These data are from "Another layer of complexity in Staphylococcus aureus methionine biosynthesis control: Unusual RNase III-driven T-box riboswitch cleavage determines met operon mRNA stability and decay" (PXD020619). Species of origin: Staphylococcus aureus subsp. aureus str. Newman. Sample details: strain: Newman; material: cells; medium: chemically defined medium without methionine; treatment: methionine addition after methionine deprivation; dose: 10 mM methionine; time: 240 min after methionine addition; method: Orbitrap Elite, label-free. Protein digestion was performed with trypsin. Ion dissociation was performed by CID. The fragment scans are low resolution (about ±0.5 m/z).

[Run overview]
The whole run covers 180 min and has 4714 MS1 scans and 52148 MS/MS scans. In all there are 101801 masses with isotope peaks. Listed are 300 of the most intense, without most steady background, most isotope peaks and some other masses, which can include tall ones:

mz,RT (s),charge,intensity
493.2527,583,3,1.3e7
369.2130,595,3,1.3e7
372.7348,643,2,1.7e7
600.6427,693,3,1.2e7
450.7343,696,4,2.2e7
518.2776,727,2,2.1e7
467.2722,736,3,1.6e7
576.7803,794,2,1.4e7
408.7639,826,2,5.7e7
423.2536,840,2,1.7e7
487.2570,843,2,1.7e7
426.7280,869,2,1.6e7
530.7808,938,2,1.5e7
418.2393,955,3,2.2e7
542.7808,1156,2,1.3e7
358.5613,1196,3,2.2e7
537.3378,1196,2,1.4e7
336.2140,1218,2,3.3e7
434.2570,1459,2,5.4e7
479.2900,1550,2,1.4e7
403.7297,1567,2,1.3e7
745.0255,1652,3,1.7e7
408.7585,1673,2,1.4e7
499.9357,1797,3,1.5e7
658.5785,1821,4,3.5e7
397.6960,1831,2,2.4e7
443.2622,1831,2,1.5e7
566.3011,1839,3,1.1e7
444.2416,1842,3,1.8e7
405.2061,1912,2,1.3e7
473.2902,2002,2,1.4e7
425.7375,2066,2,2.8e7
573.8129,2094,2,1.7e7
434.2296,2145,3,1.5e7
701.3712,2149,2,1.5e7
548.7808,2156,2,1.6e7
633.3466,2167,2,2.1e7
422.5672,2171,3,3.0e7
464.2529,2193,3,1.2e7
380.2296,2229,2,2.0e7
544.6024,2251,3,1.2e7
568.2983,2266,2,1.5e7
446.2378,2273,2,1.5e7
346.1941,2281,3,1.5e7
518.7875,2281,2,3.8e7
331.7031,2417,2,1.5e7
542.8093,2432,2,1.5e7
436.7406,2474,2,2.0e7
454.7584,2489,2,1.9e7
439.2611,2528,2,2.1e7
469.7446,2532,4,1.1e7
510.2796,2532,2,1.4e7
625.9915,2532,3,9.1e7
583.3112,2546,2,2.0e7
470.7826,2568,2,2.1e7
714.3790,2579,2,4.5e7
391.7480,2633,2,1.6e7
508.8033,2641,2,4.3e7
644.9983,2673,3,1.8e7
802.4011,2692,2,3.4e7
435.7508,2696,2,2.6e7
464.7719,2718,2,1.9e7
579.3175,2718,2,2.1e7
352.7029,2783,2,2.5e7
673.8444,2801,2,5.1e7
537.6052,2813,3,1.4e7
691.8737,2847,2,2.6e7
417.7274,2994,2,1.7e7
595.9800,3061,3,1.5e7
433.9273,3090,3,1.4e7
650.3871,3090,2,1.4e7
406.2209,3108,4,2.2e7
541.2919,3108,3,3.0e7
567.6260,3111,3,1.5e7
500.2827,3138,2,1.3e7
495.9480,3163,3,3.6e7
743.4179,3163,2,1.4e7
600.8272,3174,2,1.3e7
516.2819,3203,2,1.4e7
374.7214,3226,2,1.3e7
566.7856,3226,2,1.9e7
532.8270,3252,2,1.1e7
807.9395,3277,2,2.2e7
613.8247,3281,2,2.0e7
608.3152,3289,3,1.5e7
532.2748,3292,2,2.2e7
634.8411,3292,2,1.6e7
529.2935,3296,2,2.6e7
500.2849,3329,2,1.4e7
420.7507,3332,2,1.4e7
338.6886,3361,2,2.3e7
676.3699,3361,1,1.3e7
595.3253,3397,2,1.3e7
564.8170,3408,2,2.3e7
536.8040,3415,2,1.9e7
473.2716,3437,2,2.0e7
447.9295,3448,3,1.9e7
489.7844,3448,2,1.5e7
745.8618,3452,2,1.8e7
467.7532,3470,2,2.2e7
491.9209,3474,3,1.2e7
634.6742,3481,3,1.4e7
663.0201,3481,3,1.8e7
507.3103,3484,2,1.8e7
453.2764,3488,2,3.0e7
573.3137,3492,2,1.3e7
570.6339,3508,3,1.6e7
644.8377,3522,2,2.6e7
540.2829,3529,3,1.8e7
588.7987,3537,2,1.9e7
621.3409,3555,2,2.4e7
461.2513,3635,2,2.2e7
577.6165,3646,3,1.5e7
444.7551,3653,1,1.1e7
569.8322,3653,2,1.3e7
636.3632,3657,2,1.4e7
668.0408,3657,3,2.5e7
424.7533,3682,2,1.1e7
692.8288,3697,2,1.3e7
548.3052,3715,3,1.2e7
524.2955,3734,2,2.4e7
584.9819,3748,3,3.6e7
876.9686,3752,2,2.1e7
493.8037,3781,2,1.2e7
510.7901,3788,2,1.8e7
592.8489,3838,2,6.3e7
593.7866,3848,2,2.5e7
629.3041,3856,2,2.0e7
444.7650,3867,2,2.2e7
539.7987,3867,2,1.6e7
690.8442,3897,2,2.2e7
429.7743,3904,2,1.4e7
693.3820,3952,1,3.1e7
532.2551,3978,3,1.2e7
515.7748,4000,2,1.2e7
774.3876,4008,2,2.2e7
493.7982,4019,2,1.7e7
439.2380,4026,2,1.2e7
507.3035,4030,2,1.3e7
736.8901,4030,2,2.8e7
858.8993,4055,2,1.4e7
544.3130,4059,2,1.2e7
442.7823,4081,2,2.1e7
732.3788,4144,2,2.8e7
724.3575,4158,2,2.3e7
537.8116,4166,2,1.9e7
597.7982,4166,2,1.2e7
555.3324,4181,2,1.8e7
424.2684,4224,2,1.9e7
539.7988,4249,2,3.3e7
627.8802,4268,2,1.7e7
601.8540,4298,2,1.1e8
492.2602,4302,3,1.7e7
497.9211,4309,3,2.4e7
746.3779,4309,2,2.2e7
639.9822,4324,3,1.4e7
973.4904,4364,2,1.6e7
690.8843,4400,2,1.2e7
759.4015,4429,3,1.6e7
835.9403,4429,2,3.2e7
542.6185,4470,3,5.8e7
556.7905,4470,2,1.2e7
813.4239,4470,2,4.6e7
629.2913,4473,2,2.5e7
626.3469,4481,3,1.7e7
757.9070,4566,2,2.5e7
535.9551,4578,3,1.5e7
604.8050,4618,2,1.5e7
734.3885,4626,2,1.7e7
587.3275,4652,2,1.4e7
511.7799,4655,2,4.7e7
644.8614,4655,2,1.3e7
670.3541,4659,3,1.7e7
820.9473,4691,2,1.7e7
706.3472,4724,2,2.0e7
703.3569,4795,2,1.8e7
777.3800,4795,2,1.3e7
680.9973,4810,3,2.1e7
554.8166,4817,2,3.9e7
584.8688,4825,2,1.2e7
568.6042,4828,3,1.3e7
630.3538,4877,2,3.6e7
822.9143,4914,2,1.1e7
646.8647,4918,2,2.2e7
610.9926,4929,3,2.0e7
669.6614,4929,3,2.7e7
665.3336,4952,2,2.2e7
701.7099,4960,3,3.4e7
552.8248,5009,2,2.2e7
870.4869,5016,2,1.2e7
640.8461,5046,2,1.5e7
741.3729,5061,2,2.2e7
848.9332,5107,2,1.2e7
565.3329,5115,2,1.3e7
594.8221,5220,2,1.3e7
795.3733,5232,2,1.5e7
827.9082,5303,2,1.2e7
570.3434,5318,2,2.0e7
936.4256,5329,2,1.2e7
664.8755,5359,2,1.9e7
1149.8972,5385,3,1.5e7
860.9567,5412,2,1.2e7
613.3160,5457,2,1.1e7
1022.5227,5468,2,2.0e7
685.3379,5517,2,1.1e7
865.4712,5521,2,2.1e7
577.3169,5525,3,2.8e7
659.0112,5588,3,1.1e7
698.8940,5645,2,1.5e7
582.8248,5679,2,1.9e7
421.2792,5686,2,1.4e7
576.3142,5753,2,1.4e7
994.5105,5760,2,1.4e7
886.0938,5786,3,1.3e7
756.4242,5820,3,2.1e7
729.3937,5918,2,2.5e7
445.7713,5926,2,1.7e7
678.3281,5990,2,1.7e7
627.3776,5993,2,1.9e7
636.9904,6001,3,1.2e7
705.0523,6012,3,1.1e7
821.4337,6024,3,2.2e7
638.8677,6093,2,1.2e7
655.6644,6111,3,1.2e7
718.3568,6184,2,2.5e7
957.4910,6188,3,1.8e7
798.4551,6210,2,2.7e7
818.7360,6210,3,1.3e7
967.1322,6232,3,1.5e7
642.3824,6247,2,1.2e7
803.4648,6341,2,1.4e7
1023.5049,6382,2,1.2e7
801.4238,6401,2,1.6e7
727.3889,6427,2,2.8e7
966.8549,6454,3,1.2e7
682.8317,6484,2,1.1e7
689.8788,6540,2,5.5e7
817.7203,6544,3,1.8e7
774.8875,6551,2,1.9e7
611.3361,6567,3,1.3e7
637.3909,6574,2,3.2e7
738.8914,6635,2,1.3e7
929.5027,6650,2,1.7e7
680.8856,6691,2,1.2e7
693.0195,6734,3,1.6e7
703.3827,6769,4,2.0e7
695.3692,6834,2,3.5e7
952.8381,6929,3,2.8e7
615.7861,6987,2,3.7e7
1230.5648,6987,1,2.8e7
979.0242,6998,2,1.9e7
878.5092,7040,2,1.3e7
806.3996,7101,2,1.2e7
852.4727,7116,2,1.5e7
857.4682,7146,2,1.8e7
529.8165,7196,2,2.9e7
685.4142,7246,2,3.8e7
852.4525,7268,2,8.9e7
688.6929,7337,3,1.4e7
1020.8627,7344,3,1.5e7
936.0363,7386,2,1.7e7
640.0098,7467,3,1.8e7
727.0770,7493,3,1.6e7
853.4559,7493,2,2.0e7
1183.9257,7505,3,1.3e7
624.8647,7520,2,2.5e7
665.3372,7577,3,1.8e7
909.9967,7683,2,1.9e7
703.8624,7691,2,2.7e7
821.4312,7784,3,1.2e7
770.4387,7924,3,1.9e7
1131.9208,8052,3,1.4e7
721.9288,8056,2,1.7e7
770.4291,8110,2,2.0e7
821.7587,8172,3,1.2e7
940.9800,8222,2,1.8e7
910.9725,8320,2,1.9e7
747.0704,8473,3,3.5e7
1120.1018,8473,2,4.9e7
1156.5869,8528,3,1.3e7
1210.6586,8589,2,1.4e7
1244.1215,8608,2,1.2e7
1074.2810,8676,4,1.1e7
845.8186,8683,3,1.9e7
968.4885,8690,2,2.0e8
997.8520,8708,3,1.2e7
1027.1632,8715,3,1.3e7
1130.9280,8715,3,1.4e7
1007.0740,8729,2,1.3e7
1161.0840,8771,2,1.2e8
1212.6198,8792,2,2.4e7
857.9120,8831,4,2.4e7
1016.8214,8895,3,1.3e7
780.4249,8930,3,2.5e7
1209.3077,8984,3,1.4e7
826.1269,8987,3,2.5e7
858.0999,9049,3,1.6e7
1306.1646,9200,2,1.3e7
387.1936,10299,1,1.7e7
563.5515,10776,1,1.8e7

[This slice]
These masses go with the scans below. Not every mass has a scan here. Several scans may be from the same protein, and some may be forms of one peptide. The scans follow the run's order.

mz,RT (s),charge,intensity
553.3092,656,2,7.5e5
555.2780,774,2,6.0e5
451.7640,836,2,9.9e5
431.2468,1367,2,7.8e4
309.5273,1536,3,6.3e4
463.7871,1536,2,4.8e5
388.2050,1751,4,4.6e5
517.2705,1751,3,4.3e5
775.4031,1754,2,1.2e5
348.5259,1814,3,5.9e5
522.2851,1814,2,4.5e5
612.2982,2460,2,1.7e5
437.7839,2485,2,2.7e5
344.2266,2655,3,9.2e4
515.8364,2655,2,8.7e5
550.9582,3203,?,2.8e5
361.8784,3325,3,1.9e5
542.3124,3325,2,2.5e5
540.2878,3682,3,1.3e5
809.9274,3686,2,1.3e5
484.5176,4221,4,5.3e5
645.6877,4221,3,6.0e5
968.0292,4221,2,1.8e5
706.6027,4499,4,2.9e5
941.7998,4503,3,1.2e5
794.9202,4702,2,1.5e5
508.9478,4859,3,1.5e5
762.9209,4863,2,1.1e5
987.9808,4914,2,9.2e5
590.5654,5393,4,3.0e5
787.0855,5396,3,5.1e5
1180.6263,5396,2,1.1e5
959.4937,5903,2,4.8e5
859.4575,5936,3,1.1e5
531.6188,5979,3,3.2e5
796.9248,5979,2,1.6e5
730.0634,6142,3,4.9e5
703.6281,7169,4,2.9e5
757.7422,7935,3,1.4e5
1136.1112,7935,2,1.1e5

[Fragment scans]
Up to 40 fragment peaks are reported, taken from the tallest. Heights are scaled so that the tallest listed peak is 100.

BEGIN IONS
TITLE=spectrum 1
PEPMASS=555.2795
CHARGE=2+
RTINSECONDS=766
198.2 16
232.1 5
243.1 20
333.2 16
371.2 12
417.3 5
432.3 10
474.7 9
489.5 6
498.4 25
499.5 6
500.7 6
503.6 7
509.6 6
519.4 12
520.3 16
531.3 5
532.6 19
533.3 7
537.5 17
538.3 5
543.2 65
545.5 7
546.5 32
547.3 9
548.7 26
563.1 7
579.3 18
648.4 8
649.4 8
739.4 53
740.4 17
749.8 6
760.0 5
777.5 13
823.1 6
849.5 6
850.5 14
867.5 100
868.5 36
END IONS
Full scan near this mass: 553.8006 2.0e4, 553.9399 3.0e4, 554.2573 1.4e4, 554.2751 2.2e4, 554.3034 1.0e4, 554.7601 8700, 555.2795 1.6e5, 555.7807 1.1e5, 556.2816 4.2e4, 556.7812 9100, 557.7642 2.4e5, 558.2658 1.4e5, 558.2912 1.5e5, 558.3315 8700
Top candidate: (+57.02)-GKQC(+57.02)FVTGR (confidence 85%); else something else (confidence 15%)
Annotation:
- 232.1: y2
- 243.1: b2
- 333.2: y3
- 371.2: b3
- 432.3: y4
- 489.5: y8-H2O++
- 498.4: y8++
- 531.3: b4
- 546.5: parent-H2O++
- 579.3: y5
- 739.4: y6
- 740.4: y6 13C
- 777.5: b6
- 849.5: y7-H2O
- 850.5: y7-NH3 or a7
- 867.5: y7
- 868.5: y7 13C

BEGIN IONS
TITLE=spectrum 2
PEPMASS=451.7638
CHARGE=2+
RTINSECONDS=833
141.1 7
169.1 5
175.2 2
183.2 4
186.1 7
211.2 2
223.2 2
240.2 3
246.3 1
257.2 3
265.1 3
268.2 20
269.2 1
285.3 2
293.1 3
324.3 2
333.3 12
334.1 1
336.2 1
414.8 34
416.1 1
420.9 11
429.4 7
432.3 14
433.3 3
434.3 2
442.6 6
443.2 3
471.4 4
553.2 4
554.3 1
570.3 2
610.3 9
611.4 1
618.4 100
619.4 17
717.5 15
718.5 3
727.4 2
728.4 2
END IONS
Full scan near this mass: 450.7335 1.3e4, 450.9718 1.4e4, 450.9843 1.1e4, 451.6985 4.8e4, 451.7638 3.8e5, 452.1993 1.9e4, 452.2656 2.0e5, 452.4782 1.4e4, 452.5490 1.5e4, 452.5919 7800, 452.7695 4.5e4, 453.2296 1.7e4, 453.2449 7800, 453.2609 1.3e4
Top candidate: (+57.02)-KVWVSAR (confidence 70%); else K(+57.02)VWVSAR (confidence 20%)
Annotation, assuming the first:
- 175.2: y1
- 186.1: b1
- 257.2: a2
- 268.2: b2-NH3
- 285.3: b2
- 333.3: y3
- 432.3: y4
- 433.3: y4 13C
- 471.4: b3
- 570.3: b4
- 618.4: y5
- 619.4: y5 13C
- 717.5: y6
- 718.5: y6 13C
- 728.4: b6

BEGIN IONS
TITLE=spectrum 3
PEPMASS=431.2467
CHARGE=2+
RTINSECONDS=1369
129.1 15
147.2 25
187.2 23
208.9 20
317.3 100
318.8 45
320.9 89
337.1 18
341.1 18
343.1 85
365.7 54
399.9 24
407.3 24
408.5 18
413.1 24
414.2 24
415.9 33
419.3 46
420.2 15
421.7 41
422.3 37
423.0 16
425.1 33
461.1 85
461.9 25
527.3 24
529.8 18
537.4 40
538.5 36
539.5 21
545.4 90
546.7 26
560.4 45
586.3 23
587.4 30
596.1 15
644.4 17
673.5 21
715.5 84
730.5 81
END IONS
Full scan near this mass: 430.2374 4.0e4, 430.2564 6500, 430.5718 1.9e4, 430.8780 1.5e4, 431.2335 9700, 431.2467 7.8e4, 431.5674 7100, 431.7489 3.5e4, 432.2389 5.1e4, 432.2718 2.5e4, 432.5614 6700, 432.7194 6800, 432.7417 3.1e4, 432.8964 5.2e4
Top candidate: MGIKDVAK (confidence 99%)
Annotation:
- 129.1: y1-H2O
- 147.2: y1
- 317.3: y3
- 365.7: y7++
- 422.3: parent-H2O++
- 527.3: b5-H2O
- 545.4: b5
- 560.4: y5
- 644.4: b6
- 673.5: y6
- 715.5: b7
- 730.5: y7

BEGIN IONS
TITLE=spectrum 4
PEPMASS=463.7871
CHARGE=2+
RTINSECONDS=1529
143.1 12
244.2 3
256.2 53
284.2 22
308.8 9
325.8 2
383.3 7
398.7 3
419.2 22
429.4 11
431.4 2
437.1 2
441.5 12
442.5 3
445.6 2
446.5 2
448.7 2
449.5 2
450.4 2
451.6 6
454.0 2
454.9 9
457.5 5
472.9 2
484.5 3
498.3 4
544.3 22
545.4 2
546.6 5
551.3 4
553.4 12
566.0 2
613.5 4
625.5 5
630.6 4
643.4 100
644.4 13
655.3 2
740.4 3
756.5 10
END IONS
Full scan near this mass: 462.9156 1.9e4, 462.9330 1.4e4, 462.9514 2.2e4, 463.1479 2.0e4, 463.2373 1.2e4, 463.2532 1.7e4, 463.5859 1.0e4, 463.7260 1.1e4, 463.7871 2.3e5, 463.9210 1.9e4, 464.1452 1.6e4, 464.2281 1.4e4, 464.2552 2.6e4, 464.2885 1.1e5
Top candidate: (+57.02)-ILVDGKPK (confidence 80%); else something else (confidence 20%)
Annotation:
- 143.1: a1
- 244.2: y2
- 256.2: a2
- 284.2: b2
- 383.3: b3
- 429.4: y4
- 454.9: parent-H2O++
- 498.3: b4
- 544.3: y5
- 545.4: y5 13C
- 625.5: y6-H2O
- 643.4: y6
- 644.4: y6 13C
- 756.5: y7

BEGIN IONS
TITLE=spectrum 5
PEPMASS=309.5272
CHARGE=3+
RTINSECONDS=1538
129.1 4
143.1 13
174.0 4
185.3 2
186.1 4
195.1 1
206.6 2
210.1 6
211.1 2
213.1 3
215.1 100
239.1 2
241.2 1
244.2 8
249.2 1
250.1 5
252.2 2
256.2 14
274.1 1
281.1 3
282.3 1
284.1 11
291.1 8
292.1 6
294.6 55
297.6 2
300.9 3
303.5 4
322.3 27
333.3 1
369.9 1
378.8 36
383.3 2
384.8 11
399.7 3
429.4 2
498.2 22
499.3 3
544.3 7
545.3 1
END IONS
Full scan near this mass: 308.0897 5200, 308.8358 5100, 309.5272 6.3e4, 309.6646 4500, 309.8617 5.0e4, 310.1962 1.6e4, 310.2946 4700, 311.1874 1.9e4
Top candidate: (+57.02)-ILVDGKPK (confidence 90%)
Annotation:
- 129.1: y1-H2O
- 143.1: a1
- 215.1: y4++
- 244.2: y2
- 256.2: a2
- 284.1: b2
- 322.3: y6++
- 378.8: y7++
- 429.4: y4
- 498.2: b4
- 499.3: b4 13C
- 544.3: y5
- 545.3: y5 13C

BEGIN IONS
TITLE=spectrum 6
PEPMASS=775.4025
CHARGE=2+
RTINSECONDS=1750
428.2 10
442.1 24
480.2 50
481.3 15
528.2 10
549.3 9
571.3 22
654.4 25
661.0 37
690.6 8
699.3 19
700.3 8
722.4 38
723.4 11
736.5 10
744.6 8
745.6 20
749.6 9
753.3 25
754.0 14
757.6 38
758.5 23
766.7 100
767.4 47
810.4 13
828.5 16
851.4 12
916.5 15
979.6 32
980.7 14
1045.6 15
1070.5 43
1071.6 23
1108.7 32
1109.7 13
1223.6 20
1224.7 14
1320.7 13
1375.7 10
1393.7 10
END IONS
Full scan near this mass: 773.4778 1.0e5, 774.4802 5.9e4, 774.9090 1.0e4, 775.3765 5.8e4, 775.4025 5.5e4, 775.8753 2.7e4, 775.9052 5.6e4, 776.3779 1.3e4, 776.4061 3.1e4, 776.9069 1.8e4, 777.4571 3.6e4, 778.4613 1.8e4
Top candidate: VARDEKELETGFR (confidence 99%)
Annotation:
- 442.1: b4
- 480.2: y4
- 481.3: y4 13C
- 571.3: b5
- 690.6: y11++
- 699.3: b6
- 700.3: b6 13C
- 722.4: y6
- 723.4: y6 13C
- 766.7: parent-H2O++
- 810.4: b7-H2O
- 828.5: b7
- 851.4: y7
- 979.6: y8
- 980.7: y8 13C
- 1070.5: b9
- 1071.6: b9 13C
- 1108.7: y9
- 1109.7: y9 13C
- 1223.6: y10
- 1224.7: y10 13C
- 1375.7: b12

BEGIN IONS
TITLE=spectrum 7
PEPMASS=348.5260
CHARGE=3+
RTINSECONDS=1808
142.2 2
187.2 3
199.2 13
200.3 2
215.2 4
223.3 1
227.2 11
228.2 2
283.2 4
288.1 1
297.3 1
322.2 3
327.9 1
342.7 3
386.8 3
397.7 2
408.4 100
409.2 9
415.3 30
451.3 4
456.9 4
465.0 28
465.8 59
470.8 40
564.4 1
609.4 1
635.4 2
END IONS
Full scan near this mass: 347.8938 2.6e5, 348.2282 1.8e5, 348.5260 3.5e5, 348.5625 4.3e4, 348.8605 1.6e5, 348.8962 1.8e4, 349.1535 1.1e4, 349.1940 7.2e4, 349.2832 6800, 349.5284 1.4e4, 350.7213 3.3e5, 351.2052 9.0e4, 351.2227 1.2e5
Top candidate: LTGHAIEFR (confidence 99%)
Annotation:
- 187.2: a2
- 215.2: b2
- 322.2: y2
- 342.7: parent-H2O+++
- 386.8: y6++
- 415.3: y7++
- 451.3: y3
- 456.9: y8-H2O++
- 465.8: y8++
- 564.4: y4
- 635.4: y5

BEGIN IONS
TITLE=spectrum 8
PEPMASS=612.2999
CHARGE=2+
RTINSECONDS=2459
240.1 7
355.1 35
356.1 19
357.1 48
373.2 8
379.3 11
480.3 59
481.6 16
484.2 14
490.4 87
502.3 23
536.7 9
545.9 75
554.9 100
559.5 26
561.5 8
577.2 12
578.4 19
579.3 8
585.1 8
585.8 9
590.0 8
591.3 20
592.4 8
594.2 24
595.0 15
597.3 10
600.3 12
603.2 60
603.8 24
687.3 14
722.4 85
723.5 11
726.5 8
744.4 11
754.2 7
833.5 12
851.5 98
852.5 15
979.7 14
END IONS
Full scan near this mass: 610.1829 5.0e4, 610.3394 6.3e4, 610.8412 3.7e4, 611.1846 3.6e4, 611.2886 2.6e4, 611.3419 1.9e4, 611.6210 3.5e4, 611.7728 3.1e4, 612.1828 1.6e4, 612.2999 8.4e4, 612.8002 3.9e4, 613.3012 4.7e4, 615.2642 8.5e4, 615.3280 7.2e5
Relative to scan 6, this peptide measures about 326.21 Da lighter. Shared peaks include scan 6's y4, y6, y7 and y8. Shifted by that mass: that scan's b6 to 373.2 (b3 here), b7 to 502.3 (b4 here), b9 to 744.4 (b6 here).
Top candidate: DEKELETGFR (confidence 99%)
Annotation:
- 373.2: b3
- 379.3: y3
- 480.3: y4
- 484.2: b4-H2O
- 490.4: y8++
- 502.3: b4
- 554.9: y9++
- 591.3: y5-H2O
- 597.3: b5-H2O
- 603.2: parent-H2O++
- 722.4: y6
- 723.5: y6 13C
- 726.5: b6-H2O
- 744.4: b6
- 833.5: y7-H2O
- 851.5: y7
- 852.5: y7 13C
- 979.7: y8

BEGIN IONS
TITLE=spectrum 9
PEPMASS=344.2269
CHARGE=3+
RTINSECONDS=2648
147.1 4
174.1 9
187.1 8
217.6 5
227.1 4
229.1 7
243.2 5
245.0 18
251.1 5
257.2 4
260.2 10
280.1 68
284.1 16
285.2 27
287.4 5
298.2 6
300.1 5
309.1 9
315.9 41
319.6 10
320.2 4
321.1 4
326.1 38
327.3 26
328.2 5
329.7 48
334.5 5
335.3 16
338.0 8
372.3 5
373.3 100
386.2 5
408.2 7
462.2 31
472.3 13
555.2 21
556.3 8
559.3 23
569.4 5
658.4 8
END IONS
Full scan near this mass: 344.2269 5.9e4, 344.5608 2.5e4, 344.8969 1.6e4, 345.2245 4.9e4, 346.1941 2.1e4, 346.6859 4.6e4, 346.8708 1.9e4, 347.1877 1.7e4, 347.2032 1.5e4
Top candidate: KIGYPVIIK (confidence 99%)
Annotation:
- 147.1: y1
- 187.1: y3++
- 243.2: y2-NH3
- 260.2: y2
- 280.1: b5++
- 285.2: y5++
- 329.7: b6++
- 373.3: y3
- 462.2: b4
- 472.3: y4
- 559.3: b5
- 569.4: y5
- 658.4: b6

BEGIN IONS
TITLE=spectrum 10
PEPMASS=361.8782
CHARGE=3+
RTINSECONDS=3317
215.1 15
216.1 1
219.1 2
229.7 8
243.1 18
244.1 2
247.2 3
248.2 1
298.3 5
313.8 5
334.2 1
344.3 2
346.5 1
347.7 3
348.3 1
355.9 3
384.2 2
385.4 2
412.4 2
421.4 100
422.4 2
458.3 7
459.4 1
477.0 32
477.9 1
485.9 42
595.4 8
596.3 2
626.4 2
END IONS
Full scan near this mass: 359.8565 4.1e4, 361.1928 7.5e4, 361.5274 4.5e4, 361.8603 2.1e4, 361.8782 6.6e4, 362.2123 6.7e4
Top candidate: IEFVHPLTK (confidence 99%)
Annotation:
- 215.1: a2
- 229.7: y4++
- 243.1: b2
- 298.3: y5++
- 313.8: b5++
- 347.7: y6++
- 421.4: y7++
- 458.3: y4
- 459.4: y4 13C
- 477.0: y8-H2O++
- 485.9: y8++
- 595.4: y5
- 596.3: y5 13C
- 626.4: b5

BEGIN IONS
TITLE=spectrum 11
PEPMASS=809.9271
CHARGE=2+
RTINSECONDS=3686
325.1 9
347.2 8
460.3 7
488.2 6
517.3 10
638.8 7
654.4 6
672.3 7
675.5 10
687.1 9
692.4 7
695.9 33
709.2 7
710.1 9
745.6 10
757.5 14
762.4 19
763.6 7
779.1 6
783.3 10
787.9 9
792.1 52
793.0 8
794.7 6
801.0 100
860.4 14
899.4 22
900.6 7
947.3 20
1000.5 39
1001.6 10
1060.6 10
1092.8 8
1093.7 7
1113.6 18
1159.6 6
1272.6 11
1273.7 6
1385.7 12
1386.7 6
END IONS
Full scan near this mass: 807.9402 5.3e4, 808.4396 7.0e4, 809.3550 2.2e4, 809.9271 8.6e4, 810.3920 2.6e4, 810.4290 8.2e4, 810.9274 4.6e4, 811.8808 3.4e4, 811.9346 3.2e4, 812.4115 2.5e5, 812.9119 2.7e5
Top candidate: EVNYLTHSSAGILSK (confidence 99%)
Annotation:
- 325.1: b3-H2O
- 347.2: y3
- 460.3: y4
- 488.2: b4-H2O
- 517.3: y5
- 638.8: y12++
- 675.5: y7
- 687.1: y13-H2O++
- 692.4: a6
- 695.9: y13++
- 745.6: y14++
- 762.4: y8
- 801.0: parent-H2O++
- 899.4: y9
- 900.6: y9 13C
- 1000.5: y10
- 1001.6: y10 13C
- 1113.6: y11
- 1159.6: b11
- 1272.6: b12
- 1273.7: b12 13C
- 1385.7: b13
- 1386.7: b13 13C

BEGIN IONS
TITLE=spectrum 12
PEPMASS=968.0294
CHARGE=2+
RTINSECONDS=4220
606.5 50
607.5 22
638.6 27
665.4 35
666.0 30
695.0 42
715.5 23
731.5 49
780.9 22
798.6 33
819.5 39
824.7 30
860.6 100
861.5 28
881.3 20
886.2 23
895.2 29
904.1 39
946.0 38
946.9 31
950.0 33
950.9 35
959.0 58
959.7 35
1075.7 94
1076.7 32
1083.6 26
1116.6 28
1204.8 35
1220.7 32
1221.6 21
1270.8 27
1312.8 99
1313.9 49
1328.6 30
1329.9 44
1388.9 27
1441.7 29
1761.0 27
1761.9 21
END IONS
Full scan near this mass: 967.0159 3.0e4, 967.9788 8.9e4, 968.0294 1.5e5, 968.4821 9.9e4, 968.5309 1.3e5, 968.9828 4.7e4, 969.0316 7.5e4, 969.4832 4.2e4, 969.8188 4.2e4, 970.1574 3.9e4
Top candidate: LIIHEPTRDEAIMAGIR (confidence 99%)
Annotation:
- 606.5: b5
- 607.5: b5 13C
- 638.6: b11++
- 665.4: y12++
- 695.0: b12++
- 731.5: y7
- 798.6: y14++
- 824.7: b15++
- 860.6: y8
- 861.5: y8 13C
- 881.3: b16++
- 959.0: parent-H2O++
- 1075.7: b9
- 1076.7: b9 13C
- 1204.8: b10
- 1329.9: y12
- 1388.9: b12
- 1441.7: y13-NH3
- 1761.0: b16
- 1761.9: b16 13C

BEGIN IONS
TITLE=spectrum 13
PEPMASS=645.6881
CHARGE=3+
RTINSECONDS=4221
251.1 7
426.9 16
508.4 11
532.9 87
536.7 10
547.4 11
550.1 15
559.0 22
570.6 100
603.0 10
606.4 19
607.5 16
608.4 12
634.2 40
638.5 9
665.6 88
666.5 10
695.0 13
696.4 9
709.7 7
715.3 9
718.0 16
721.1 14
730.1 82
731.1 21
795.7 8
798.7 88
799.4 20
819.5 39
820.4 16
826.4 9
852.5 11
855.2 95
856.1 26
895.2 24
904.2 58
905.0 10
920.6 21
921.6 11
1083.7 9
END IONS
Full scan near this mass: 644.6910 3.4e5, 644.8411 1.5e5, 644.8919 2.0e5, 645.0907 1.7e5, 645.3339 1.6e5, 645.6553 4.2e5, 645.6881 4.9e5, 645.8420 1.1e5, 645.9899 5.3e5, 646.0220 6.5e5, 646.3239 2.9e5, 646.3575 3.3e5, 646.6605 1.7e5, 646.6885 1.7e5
Same neutral mass as scan 12, in a different charge state and at about the same time. The peaks in common include scan 12's b5, b11++, b12++, y12++ and y14++.
Top candidate: LIIHEPTRDEAIMAGIR (confidence 99%)
Annotation:
- 532.9: y14+++
- 547.4: y5
- 550.1: b15+++
- 570.6: y15+++
- 603.0: b10++
- 606.4: b5
- 638.5: b11++
- 665.6: y12++
- 695.0: b12++
- 730.1: y13++
- 795.7: b14++
- 798.7: y14++
- 855.2: y15++

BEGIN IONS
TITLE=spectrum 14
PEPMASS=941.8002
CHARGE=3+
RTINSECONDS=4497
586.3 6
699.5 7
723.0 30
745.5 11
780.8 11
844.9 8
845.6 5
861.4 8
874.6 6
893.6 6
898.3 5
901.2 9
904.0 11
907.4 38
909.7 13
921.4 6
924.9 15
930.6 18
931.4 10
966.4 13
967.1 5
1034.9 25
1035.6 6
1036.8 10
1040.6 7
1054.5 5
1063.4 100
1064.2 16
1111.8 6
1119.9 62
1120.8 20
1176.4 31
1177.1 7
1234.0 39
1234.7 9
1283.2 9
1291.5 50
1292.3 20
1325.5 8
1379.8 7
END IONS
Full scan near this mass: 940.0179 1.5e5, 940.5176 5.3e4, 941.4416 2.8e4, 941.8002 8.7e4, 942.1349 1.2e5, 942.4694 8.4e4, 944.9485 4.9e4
Top candidate: NKDDIIGHIEEDRNSNVESIQIER (confidence 99%)
Annotation:
- 586.3: b5
- 699.5: b6
- 723.0: y12++
- 745.5: y6
- 780.8: y13++
- 844.9: y14++
- 861.4: y22+++
- 874.6: y7
- 893.6: b8
- 904.0: y23+++
- 909.7: y15++
- 966.4: y16++ or b17-H2O++
- 1034.9: y17++
- 1063.4: y18++
- 1119.9: y19++
- 1176.4: y20++
- 1234.0: y21++
- 1291.5: y22++
- 1325.5: b23++
- 1379.8: b12

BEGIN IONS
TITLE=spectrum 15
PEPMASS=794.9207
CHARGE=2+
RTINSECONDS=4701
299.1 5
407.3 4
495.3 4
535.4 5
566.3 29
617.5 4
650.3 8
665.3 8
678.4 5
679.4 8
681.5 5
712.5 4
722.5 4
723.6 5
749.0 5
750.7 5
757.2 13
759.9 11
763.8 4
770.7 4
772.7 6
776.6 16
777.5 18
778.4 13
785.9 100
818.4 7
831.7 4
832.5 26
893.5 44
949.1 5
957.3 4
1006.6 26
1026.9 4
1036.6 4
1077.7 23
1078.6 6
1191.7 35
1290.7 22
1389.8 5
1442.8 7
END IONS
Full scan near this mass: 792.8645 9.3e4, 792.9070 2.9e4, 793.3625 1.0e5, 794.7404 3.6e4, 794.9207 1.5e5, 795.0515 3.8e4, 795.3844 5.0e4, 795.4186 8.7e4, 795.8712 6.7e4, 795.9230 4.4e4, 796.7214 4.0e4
Top candidate: QAVVNAIDQDQFIK (confidence 99%)
Annotation:
- 299.1: b3
- 407.3: y3
- 495.3: b5-NH3
- 535.4: y4
- 566.3: b6-NH3
- 650.3: y5
- 678.4: b7-H2O
- 679.4: b7-NH3
- 778.4: y6
- 785.9: parent-H2O++
- 893.5: y7
- 1006.6: y8
- 1036.6: b10-H2O
- 1077.7: y9
- 1078.6: y9 13C
- 1191.7: y10
- 1290.7: y11
- 1389.8: y12

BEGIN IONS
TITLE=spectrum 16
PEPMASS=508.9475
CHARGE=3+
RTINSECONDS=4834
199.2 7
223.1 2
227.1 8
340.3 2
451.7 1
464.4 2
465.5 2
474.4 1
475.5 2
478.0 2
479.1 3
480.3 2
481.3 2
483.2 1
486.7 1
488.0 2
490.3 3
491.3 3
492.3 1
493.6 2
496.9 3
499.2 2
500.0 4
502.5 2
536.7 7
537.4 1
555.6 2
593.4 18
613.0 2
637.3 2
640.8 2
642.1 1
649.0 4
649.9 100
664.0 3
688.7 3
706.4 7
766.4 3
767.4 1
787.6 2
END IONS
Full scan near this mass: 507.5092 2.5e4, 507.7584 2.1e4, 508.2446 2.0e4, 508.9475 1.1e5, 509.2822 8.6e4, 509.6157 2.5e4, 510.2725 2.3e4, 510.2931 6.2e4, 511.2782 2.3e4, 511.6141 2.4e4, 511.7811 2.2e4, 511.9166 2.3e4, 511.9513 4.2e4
Top candidate: LLLLDENDHLTTK (confidence 90%)
Annotation:
- 199.2: a2
- 227.1: b2
- 340.3: b3
- 536.7: y9++
- 593.4: y10++
- 649.9: y11++
- 706.4: y12++

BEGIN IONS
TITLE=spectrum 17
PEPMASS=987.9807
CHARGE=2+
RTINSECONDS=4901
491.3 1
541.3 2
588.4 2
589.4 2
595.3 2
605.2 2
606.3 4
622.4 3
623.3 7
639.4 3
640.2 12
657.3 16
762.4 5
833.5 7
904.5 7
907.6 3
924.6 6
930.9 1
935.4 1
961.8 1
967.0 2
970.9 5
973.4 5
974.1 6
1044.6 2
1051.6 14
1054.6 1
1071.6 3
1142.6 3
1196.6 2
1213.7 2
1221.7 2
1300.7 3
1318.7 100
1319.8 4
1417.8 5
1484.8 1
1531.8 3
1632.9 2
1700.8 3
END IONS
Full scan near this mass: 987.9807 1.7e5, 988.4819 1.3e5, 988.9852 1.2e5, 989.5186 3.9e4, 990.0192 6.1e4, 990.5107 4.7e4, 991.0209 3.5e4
Top candidate: NNNTNVPGIFAAGDVTDQK (confidence 99%)
Annotation:
- 491.3: y4
- 541.3: b5-NH3
- 639.4: b6-H2O
- 640.2: b6-NH3
- 657.3: b6
- 762.4: y7
- 833.5: y8
- 904.5: y9
- 907.6: b9-NH3
- 924.6: b9
- 1051.6: y10
- 1054.6: b10-NH3
- 1071.6: b10
- 1142.6: b11
- 1196.6: b12-NH3
- 1213.7: b12
- 1221.7: y12
- 1300.7: y13-H2O
- 1318.7: y13
- 1319.8: y13 13C
- 1417.8: y14
- 1484.8: b15
- 1531.8: y15
- 1632.9: y16
- 1700.8: b17

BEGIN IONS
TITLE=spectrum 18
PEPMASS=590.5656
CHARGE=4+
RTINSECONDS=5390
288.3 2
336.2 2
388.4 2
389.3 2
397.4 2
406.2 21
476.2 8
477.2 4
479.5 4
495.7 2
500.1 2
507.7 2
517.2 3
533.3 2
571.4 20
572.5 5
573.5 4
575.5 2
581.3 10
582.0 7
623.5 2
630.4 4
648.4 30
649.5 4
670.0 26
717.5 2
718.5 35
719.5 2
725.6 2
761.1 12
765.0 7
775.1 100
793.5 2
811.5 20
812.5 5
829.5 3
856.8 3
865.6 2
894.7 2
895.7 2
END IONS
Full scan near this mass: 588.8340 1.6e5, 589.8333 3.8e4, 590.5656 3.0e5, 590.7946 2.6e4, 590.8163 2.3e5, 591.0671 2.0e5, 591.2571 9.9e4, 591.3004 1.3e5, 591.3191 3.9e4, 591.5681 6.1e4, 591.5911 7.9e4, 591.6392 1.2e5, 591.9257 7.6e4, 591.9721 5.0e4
Top candidate: VHLAEIGHPVIGDPLYGDSTLR (confidence 90%)
Annotation:
- 406.2: y7++
- 476.2: y4
- 571.4: b16+++
- 630.4: y6-H2O
- 648.4: y6
- 649.5: y6 13C
- 670.0: b13++
- 718.5: b14++
- 775.1: b15++
- 793.5: y7-H2O
- 811.5: y7
- 812.5: y7 13C

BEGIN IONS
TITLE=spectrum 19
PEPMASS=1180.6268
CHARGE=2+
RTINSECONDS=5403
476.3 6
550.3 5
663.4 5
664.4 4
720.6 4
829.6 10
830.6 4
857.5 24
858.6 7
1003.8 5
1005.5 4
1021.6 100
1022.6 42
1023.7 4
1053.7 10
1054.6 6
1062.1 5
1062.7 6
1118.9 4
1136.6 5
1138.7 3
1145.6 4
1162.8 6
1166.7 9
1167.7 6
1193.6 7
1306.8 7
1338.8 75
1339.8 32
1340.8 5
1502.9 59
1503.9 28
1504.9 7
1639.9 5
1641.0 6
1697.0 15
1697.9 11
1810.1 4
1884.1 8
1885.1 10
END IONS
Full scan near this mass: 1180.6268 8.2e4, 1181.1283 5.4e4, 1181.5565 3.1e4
Top candidate: VHLAEIGHPVIGDPLYGDSTLR isolated at M+1 (confidence 99%)
Annotation:
- 476.3: y4
- 550.3: b5
- 663.4: b6
- 720.6: b7
- 829.6: a8
- 857.5: b8
- 858.6: b8 13C
- 1005.5: y19++
- 1021.6: y9
- 1022.6: y9 13C
- 1053.7: b10
- 1054.6: b10 13C
- 1062.1: y20++
- 1136.6: y10
- 1138.7: a11
- 1166.7: b11
- 1167.7: b11 13C
- 1193.6: y11
- 1306.8: y12
- 1338.8: b13
- 1339.8: b13 13C
- 1502.9: y14
- 1503.9: y14 13C
- 1639.9: y15
- 1697.0: y16
- 1697.9: y16 13C
- 1810.1: y17
- 1884.1: b18
- 1885.1: b18 13C

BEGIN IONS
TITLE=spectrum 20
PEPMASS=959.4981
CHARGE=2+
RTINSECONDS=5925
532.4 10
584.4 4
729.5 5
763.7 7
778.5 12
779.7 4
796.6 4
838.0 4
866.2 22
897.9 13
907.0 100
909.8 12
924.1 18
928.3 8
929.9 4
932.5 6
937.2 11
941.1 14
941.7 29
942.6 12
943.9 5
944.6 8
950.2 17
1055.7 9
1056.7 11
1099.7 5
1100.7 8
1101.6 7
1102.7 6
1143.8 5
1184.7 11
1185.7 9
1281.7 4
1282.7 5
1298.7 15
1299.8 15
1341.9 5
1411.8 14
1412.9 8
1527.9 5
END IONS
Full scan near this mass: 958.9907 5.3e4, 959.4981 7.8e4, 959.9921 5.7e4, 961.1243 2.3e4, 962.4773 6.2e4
Top candidate: unidentified

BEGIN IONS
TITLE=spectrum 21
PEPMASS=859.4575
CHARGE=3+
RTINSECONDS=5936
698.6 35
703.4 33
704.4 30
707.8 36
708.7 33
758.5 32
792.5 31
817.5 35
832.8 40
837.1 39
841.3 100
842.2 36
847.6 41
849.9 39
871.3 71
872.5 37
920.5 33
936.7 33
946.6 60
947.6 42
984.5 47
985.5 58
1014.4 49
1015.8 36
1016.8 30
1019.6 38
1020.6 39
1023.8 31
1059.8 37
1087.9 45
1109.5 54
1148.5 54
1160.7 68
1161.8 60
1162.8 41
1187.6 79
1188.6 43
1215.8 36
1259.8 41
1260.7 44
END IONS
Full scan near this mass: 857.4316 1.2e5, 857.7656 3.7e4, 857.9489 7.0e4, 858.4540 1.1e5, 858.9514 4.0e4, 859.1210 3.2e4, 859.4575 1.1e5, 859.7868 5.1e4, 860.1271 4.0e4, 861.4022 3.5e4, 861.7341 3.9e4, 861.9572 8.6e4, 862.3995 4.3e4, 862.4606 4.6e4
Top candidate: ATDIEKTDEAIKVTLENGAVLESK isolated at M+2 (confidence 90%)
Annotation:
- 703.4: y7
- 758.5: b14++
- 817.5: y8
- 936.7: b17++
- 946.6: y9
- 947.6: y9 13C
- 1059.8: y10
- 1087.9: y20++
- 1160.7: y11
- 1161.8: y11 13C
- 1187.6: b11
- 1188.6: b11 13C
- 1259.8: y12

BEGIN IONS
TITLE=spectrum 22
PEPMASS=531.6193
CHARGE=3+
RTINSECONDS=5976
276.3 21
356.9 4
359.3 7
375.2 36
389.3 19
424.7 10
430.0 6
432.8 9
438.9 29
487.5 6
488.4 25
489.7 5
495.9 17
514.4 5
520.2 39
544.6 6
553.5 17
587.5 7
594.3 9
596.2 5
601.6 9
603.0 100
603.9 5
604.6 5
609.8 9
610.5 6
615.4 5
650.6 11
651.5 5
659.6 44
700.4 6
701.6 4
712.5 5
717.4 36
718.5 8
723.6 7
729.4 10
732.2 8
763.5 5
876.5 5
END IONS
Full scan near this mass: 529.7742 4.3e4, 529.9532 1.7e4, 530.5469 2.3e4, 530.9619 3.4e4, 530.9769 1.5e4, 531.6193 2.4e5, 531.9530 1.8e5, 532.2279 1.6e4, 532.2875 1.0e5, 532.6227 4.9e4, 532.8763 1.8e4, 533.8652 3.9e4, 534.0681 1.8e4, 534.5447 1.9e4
Top candidate: FKIPENFNDLSLR (confidence 99%)
Annotation:
- 276.3: b2
- 359.3: y6++
- 375.2: y3
- 389.3: b3
- 432.8: y7++
- 438.9: b7++
- 488.4: y4
- 489.7: y8++
- 495.9: b8++
- 553.5: b9++
- 594.3: y10-NH3++ or y10-H2O++
- 603.0: y10++
- 609.8: b10++
- 615.4: b5
- 659.6: y11++
- 717.4: y6
- 718.5: y6 13C
- 723.6: y12++
- 729.4: b6
- 876.5: b7

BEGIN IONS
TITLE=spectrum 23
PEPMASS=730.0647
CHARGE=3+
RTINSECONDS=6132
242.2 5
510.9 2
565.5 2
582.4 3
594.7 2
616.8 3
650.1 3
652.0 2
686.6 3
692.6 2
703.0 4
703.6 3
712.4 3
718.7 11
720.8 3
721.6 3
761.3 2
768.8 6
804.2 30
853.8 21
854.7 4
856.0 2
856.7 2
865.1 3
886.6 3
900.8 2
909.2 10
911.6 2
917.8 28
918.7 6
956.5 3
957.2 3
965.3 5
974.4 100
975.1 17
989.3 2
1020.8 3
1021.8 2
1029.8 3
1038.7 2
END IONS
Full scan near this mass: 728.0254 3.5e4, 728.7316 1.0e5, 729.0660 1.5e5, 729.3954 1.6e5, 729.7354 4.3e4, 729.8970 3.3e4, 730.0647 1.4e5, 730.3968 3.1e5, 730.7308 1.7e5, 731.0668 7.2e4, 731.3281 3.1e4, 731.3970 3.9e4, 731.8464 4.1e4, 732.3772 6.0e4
Top candidate: LQLQVAMGDVLPYKQEDIK (confidence 99%)
Annotation:
- 510.9: y8++
- 565.5: b5-NH3
- 582.4: b5
- 616.8: y10++
- 703.0: y12++
- 804.2: y14++
- 853.8: y15++
- 917.8: y16++
- 956.5: b9
- 974.4: y17++
- 1020.8: y8
- 1021.8: y8 13C

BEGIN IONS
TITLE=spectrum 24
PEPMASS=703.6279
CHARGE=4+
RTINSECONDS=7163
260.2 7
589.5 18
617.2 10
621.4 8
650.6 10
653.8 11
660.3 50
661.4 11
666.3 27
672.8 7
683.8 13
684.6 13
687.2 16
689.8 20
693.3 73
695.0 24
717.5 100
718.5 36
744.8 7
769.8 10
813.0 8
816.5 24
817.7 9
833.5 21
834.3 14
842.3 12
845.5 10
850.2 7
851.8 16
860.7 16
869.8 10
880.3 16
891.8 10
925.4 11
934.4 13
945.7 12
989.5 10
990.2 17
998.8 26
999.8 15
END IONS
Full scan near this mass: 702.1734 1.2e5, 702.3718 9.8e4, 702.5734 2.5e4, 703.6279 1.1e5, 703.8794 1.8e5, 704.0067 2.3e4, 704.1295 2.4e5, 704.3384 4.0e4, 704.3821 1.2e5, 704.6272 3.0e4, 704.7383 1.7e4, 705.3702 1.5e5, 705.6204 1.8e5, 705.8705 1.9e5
Top candidate: KYPDSEIHPIGHSLGAFLAQYNLIK (confidence 30%); else KYPDSEIHPLGHSLGAFLAQYNLIK (confidence 30%); else something else (confidence 40%)
Annotation, assuming the first:
- 260.2: y2
- 650.6: y5
- 660.3: y18+++
- 816.5: b15++ or y15++
- 833.5: b7
- 834.3: b7 13C
- 851.8: b16++ or b23+++
- 925.4: b17++
- 990.2: y18++

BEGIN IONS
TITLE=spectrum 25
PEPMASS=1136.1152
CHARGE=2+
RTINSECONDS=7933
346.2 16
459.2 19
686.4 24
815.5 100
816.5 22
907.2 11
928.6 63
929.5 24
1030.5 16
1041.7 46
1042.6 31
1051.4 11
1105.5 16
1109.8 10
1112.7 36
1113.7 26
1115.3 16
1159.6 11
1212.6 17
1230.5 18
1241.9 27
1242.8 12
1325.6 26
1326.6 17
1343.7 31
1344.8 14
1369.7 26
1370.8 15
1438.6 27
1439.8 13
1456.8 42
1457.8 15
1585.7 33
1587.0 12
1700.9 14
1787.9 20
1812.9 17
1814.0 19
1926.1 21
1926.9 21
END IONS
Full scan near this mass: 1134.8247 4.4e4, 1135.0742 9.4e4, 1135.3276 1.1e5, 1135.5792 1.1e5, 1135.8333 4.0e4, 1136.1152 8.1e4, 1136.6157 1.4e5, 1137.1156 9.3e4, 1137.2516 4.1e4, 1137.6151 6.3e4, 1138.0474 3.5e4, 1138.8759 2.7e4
Top candidate: AVLSLSDSEQEALIEQVIAQK (confidence 90%)
Annotation:
- 346.2: y3
- 459.2: y4
- 686.4: y6 or b7
- 815.5: y7
- 816.5: y7 13C
- 928.6: y8
- 929.5: y8 13C
- 1030.5: b10
- 1041.7: y9
- 1042.6: y9 13C
- 1112.7: y10
- 1113.7: y10 13C
- 1159.6: b11
- 1212.6: b12-H2O
- 1230.5: b12
- 1241.9: y11
- 1242.8: y11 13C
- 1325.6: b13-H2O
- 1343.7: b13
- 1344.8: b13 13C
- 1369.7: y12
- 1370.8: y12 13C
- 1456.8: b14
- 1457.8: b14 13C
- 1585.7: y14 or b15
- 1700.9: y15
- 1787.9: y16
- 1812.9: b17
- 1814.0: b17 13C
- 1926.1: b18
- 1926.9: b18 13C

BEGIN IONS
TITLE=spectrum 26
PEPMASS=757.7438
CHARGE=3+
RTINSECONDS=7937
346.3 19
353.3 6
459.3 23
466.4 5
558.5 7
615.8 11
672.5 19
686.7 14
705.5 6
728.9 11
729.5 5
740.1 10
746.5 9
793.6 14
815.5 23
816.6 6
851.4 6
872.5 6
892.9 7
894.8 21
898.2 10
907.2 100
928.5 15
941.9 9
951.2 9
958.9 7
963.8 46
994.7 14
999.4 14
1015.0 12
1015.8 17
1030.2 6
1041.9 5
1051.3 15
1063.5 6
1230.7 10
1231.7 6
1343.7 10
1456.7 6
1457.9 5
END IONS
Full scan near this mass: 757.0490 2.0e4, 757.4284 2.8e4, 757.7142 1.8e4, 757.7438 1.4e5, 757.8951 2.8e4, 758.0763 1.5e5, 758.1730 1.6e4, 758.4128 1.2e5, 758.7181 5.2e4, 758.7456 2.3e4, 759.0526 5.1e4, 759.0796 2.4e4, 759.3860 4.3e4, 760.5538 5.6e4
Same neutral mass as scan 25, at another charge and at about the same time. Shared peaks include scan 25's b12, b13, b14, y3, y4, y7, y8 and y9.
Top candidate: AVLSLSDSEQEALIEQVIAQK (confidence 99%)
Annotation:
- 346.3: y3
- 353.3: b4-H2O
- 459.3: y4
- 466.4: b5-H2O
- 558.5: y5
- 615.8: b12++
- 672.5: b13++
- 686.7: y6 or b7
- 728.9: b14++
- 793.6: y14++ or b15++
- 815.5: y7
- 816.6: y7 13C
- 851.4: y15++
- 894.8: y16++
- 898.2: b17-H2O++
- 907.2: b17++
- 928.5: y8
- 951.2: y17++
- 963.8: b18++
- 994.7: y18++
- 999.4: b19++
- 1041.9: y9
- 1051.3: y19++
- 1063.5: b20++
- 1230.7: b12
- 1231.7: b12 13C
- 1343.7: b13
- 1456.7: b14
- 1457.9: b14 13C

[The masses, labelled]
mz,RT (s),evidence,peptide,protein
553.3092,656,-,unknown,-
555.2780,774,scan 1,(+57.02)-GKQC(+57.02)FVTGR,rpmB
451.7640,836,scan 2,(+57.02)-KVWVSAR (site uncertain),rpmB
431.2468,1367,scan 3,MGIKDVAK,Biotin carboxylase (A0AA40JNC2)
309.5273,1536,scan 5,(+57.02)-ILVDGKPK,rpmB
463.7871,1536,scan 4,(+57.02)-ILVDGKPK (uncertain),"rpmB, if the peptide is right"
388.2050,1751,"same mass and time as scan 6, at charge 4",VARDEKELETGFR,Biotin carboxylase (A0AA40JNC2)
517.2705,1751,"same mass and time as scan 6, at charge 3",VARDEKELETGFR,Biotin carboxylase (A0AA40JNC2)
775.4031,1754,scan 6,VARDEKELETGFR,Biotin carboxylase (A0AA40JNC2)
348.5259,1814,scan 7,LTGHAIEFR,Biotin carboxylase (A0AA40JNC2)
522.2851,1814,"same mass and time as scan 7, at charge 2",LTGHAIEFR,Biotin carboxylase (A0AA40JNC2)
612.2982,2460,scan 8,DEKELETGFR,Biotin carboxylase (A0AA40JNC2)
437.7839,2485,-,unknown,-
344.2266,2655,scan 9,KIGYPVIIK,Biotin carboxylase (A0AA40JNC2)
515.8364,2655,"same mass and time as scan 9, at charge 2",KIGYPVIIK,Biotin carboxylase (A0AA40JNC2)
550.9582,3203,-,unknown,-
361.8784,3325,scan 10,IEFVHPLTK,RNA pseudouridylate synthase (A0A0H3K905)
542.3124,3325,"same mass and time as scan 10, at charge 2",IEFVHPLTK,RNA pseudouridylate synthase (A0A0H3K905)
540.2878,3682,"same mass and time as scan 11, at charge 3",EVNYLTHSSAGILSK,rlp
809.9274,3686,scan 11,EVNYLTHSSAGILSK,rlp
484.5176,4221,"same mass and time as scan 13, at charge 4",LIIHEPTRDEAIMAGIR,Biotin carboxylase (A0AA40JNC2)
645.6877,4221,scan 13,LIIHEPTRDEAIMAGIR,Biotin carboxylase (A0AA40JNC2)
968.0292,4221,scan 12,LIIHEPTRDEAIMAGIR,Biotin carboxylase (A0AA40JNC2)
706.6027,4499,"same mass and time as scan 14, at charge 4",NKDDIIGHIEEDRNSNVESIQIER,Chromosome partioning ParB family protein (A0A0H3KJC5)
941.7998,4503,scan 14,NKDDIIGHIEEDRNSNVESIQIER,Chromosome partioning ParB family protein (A0A0H3KJC5)
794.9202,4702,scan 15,QAVVNAIDQDQFIK,rlp
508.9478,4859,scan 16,LLLLDENDHLTTK,rlp
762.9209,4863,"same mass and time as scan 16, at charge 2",LLLLDENDHLTTK,rlp
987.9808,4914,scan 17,NNNTNVPGIFAAGDVTDQK,ahpF
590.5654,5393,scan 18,VHLAEIGHPVIGDPLYGDSTLR,RNA pseudouridylate synthase (A0A0H3K905)
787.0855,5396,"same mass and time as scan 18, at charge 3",VHLAEIGHPVIGDPLYGDSTLR,RNA pseudouridylate synthase (A0A0H3K905)
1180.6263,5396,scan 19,VHLAEIGHPVIGDPLYGDSTLR isolated at M+1,RNA pseudouridylate synthase (A0A0H3K905)
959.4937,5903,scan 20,unknown,-
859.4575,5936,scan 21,ATDIEKTDEAIKVTLENGAVLESK isolated at M+2,ahpF
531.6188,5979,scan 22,FKIPENFNDLSLR,RNA pseudouridylate synthase (A0A0H3K905)
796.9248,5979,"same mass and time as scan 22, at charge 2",FKIPENFNDLSLR,RNA pseudouridylate synthase (A0A0H3K905)
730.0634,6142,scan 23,LQLQVAMGDVLPYKQEDIK,Biotin carboxylase (A0AA40JNC2)
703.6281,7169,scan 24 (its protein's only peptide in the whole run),KYPDSEIHPIGHSLGAFLAQYNLIK (only a guess),"Pathogenicity island protein (A0A8G2HW45), if the peptide is right (rests on one peptide)"
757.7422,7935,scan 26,AVLSLSDSEQEALIEQVIAQK,Chromosome partioning ParB family protein (A0A0H3KJC5)
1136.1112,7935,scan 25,AVLSLSDSEQEALIEQVIAQK,Chromosome partioning ParB family protein (A0A0H3KJC5)

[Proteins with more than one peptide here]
- Scans 1, 2 and 5: 3 peptides of Large ribosomal subunit protein bL28 (rpmB, A6QGC4). These scans cover residues 2-10 and 38-52 of its 62 residues. Scan 4 may belong here too.
- Scans 3, 6, 7, 8, 9, 12, 13 and 23: 7 peptides of Biotin carboxylase (QU38_09300, A0AA40JNC2). These scans cover residues 112-119, 149-157, 169-181, 311-338 and 389-405 of its 451 residues.
- Scans 10, 18, 19 and 22: 3 peptides of RNA pseudouridylate synthase (NWMN_1742, A0A0H3K905). These scans cover residues 3-15, 226-247 and 256-264 of its 273 residues.
- Scans 11, 15 and 16: 3 peptides of RGD-containing lipoprotein (rlp, A0A0H3KA58). These scans cover residues 239-251, 388-402 and 542-555 of its 591 residues.
- Scans 14, 25 and 26: 2 peptides of Chromosome partioning ParB family protein (NWMN_2609, A0A0H3KJC5). These scans cover residues 13-36 and 188-208 of its 279 residues.
- Scans 17 and 21: 2 peptides of Alkyl hydroperoxide reductase subunit F (ahpF, P66012). These scans cover residues 283-306 and 464-482 of its 507 residues.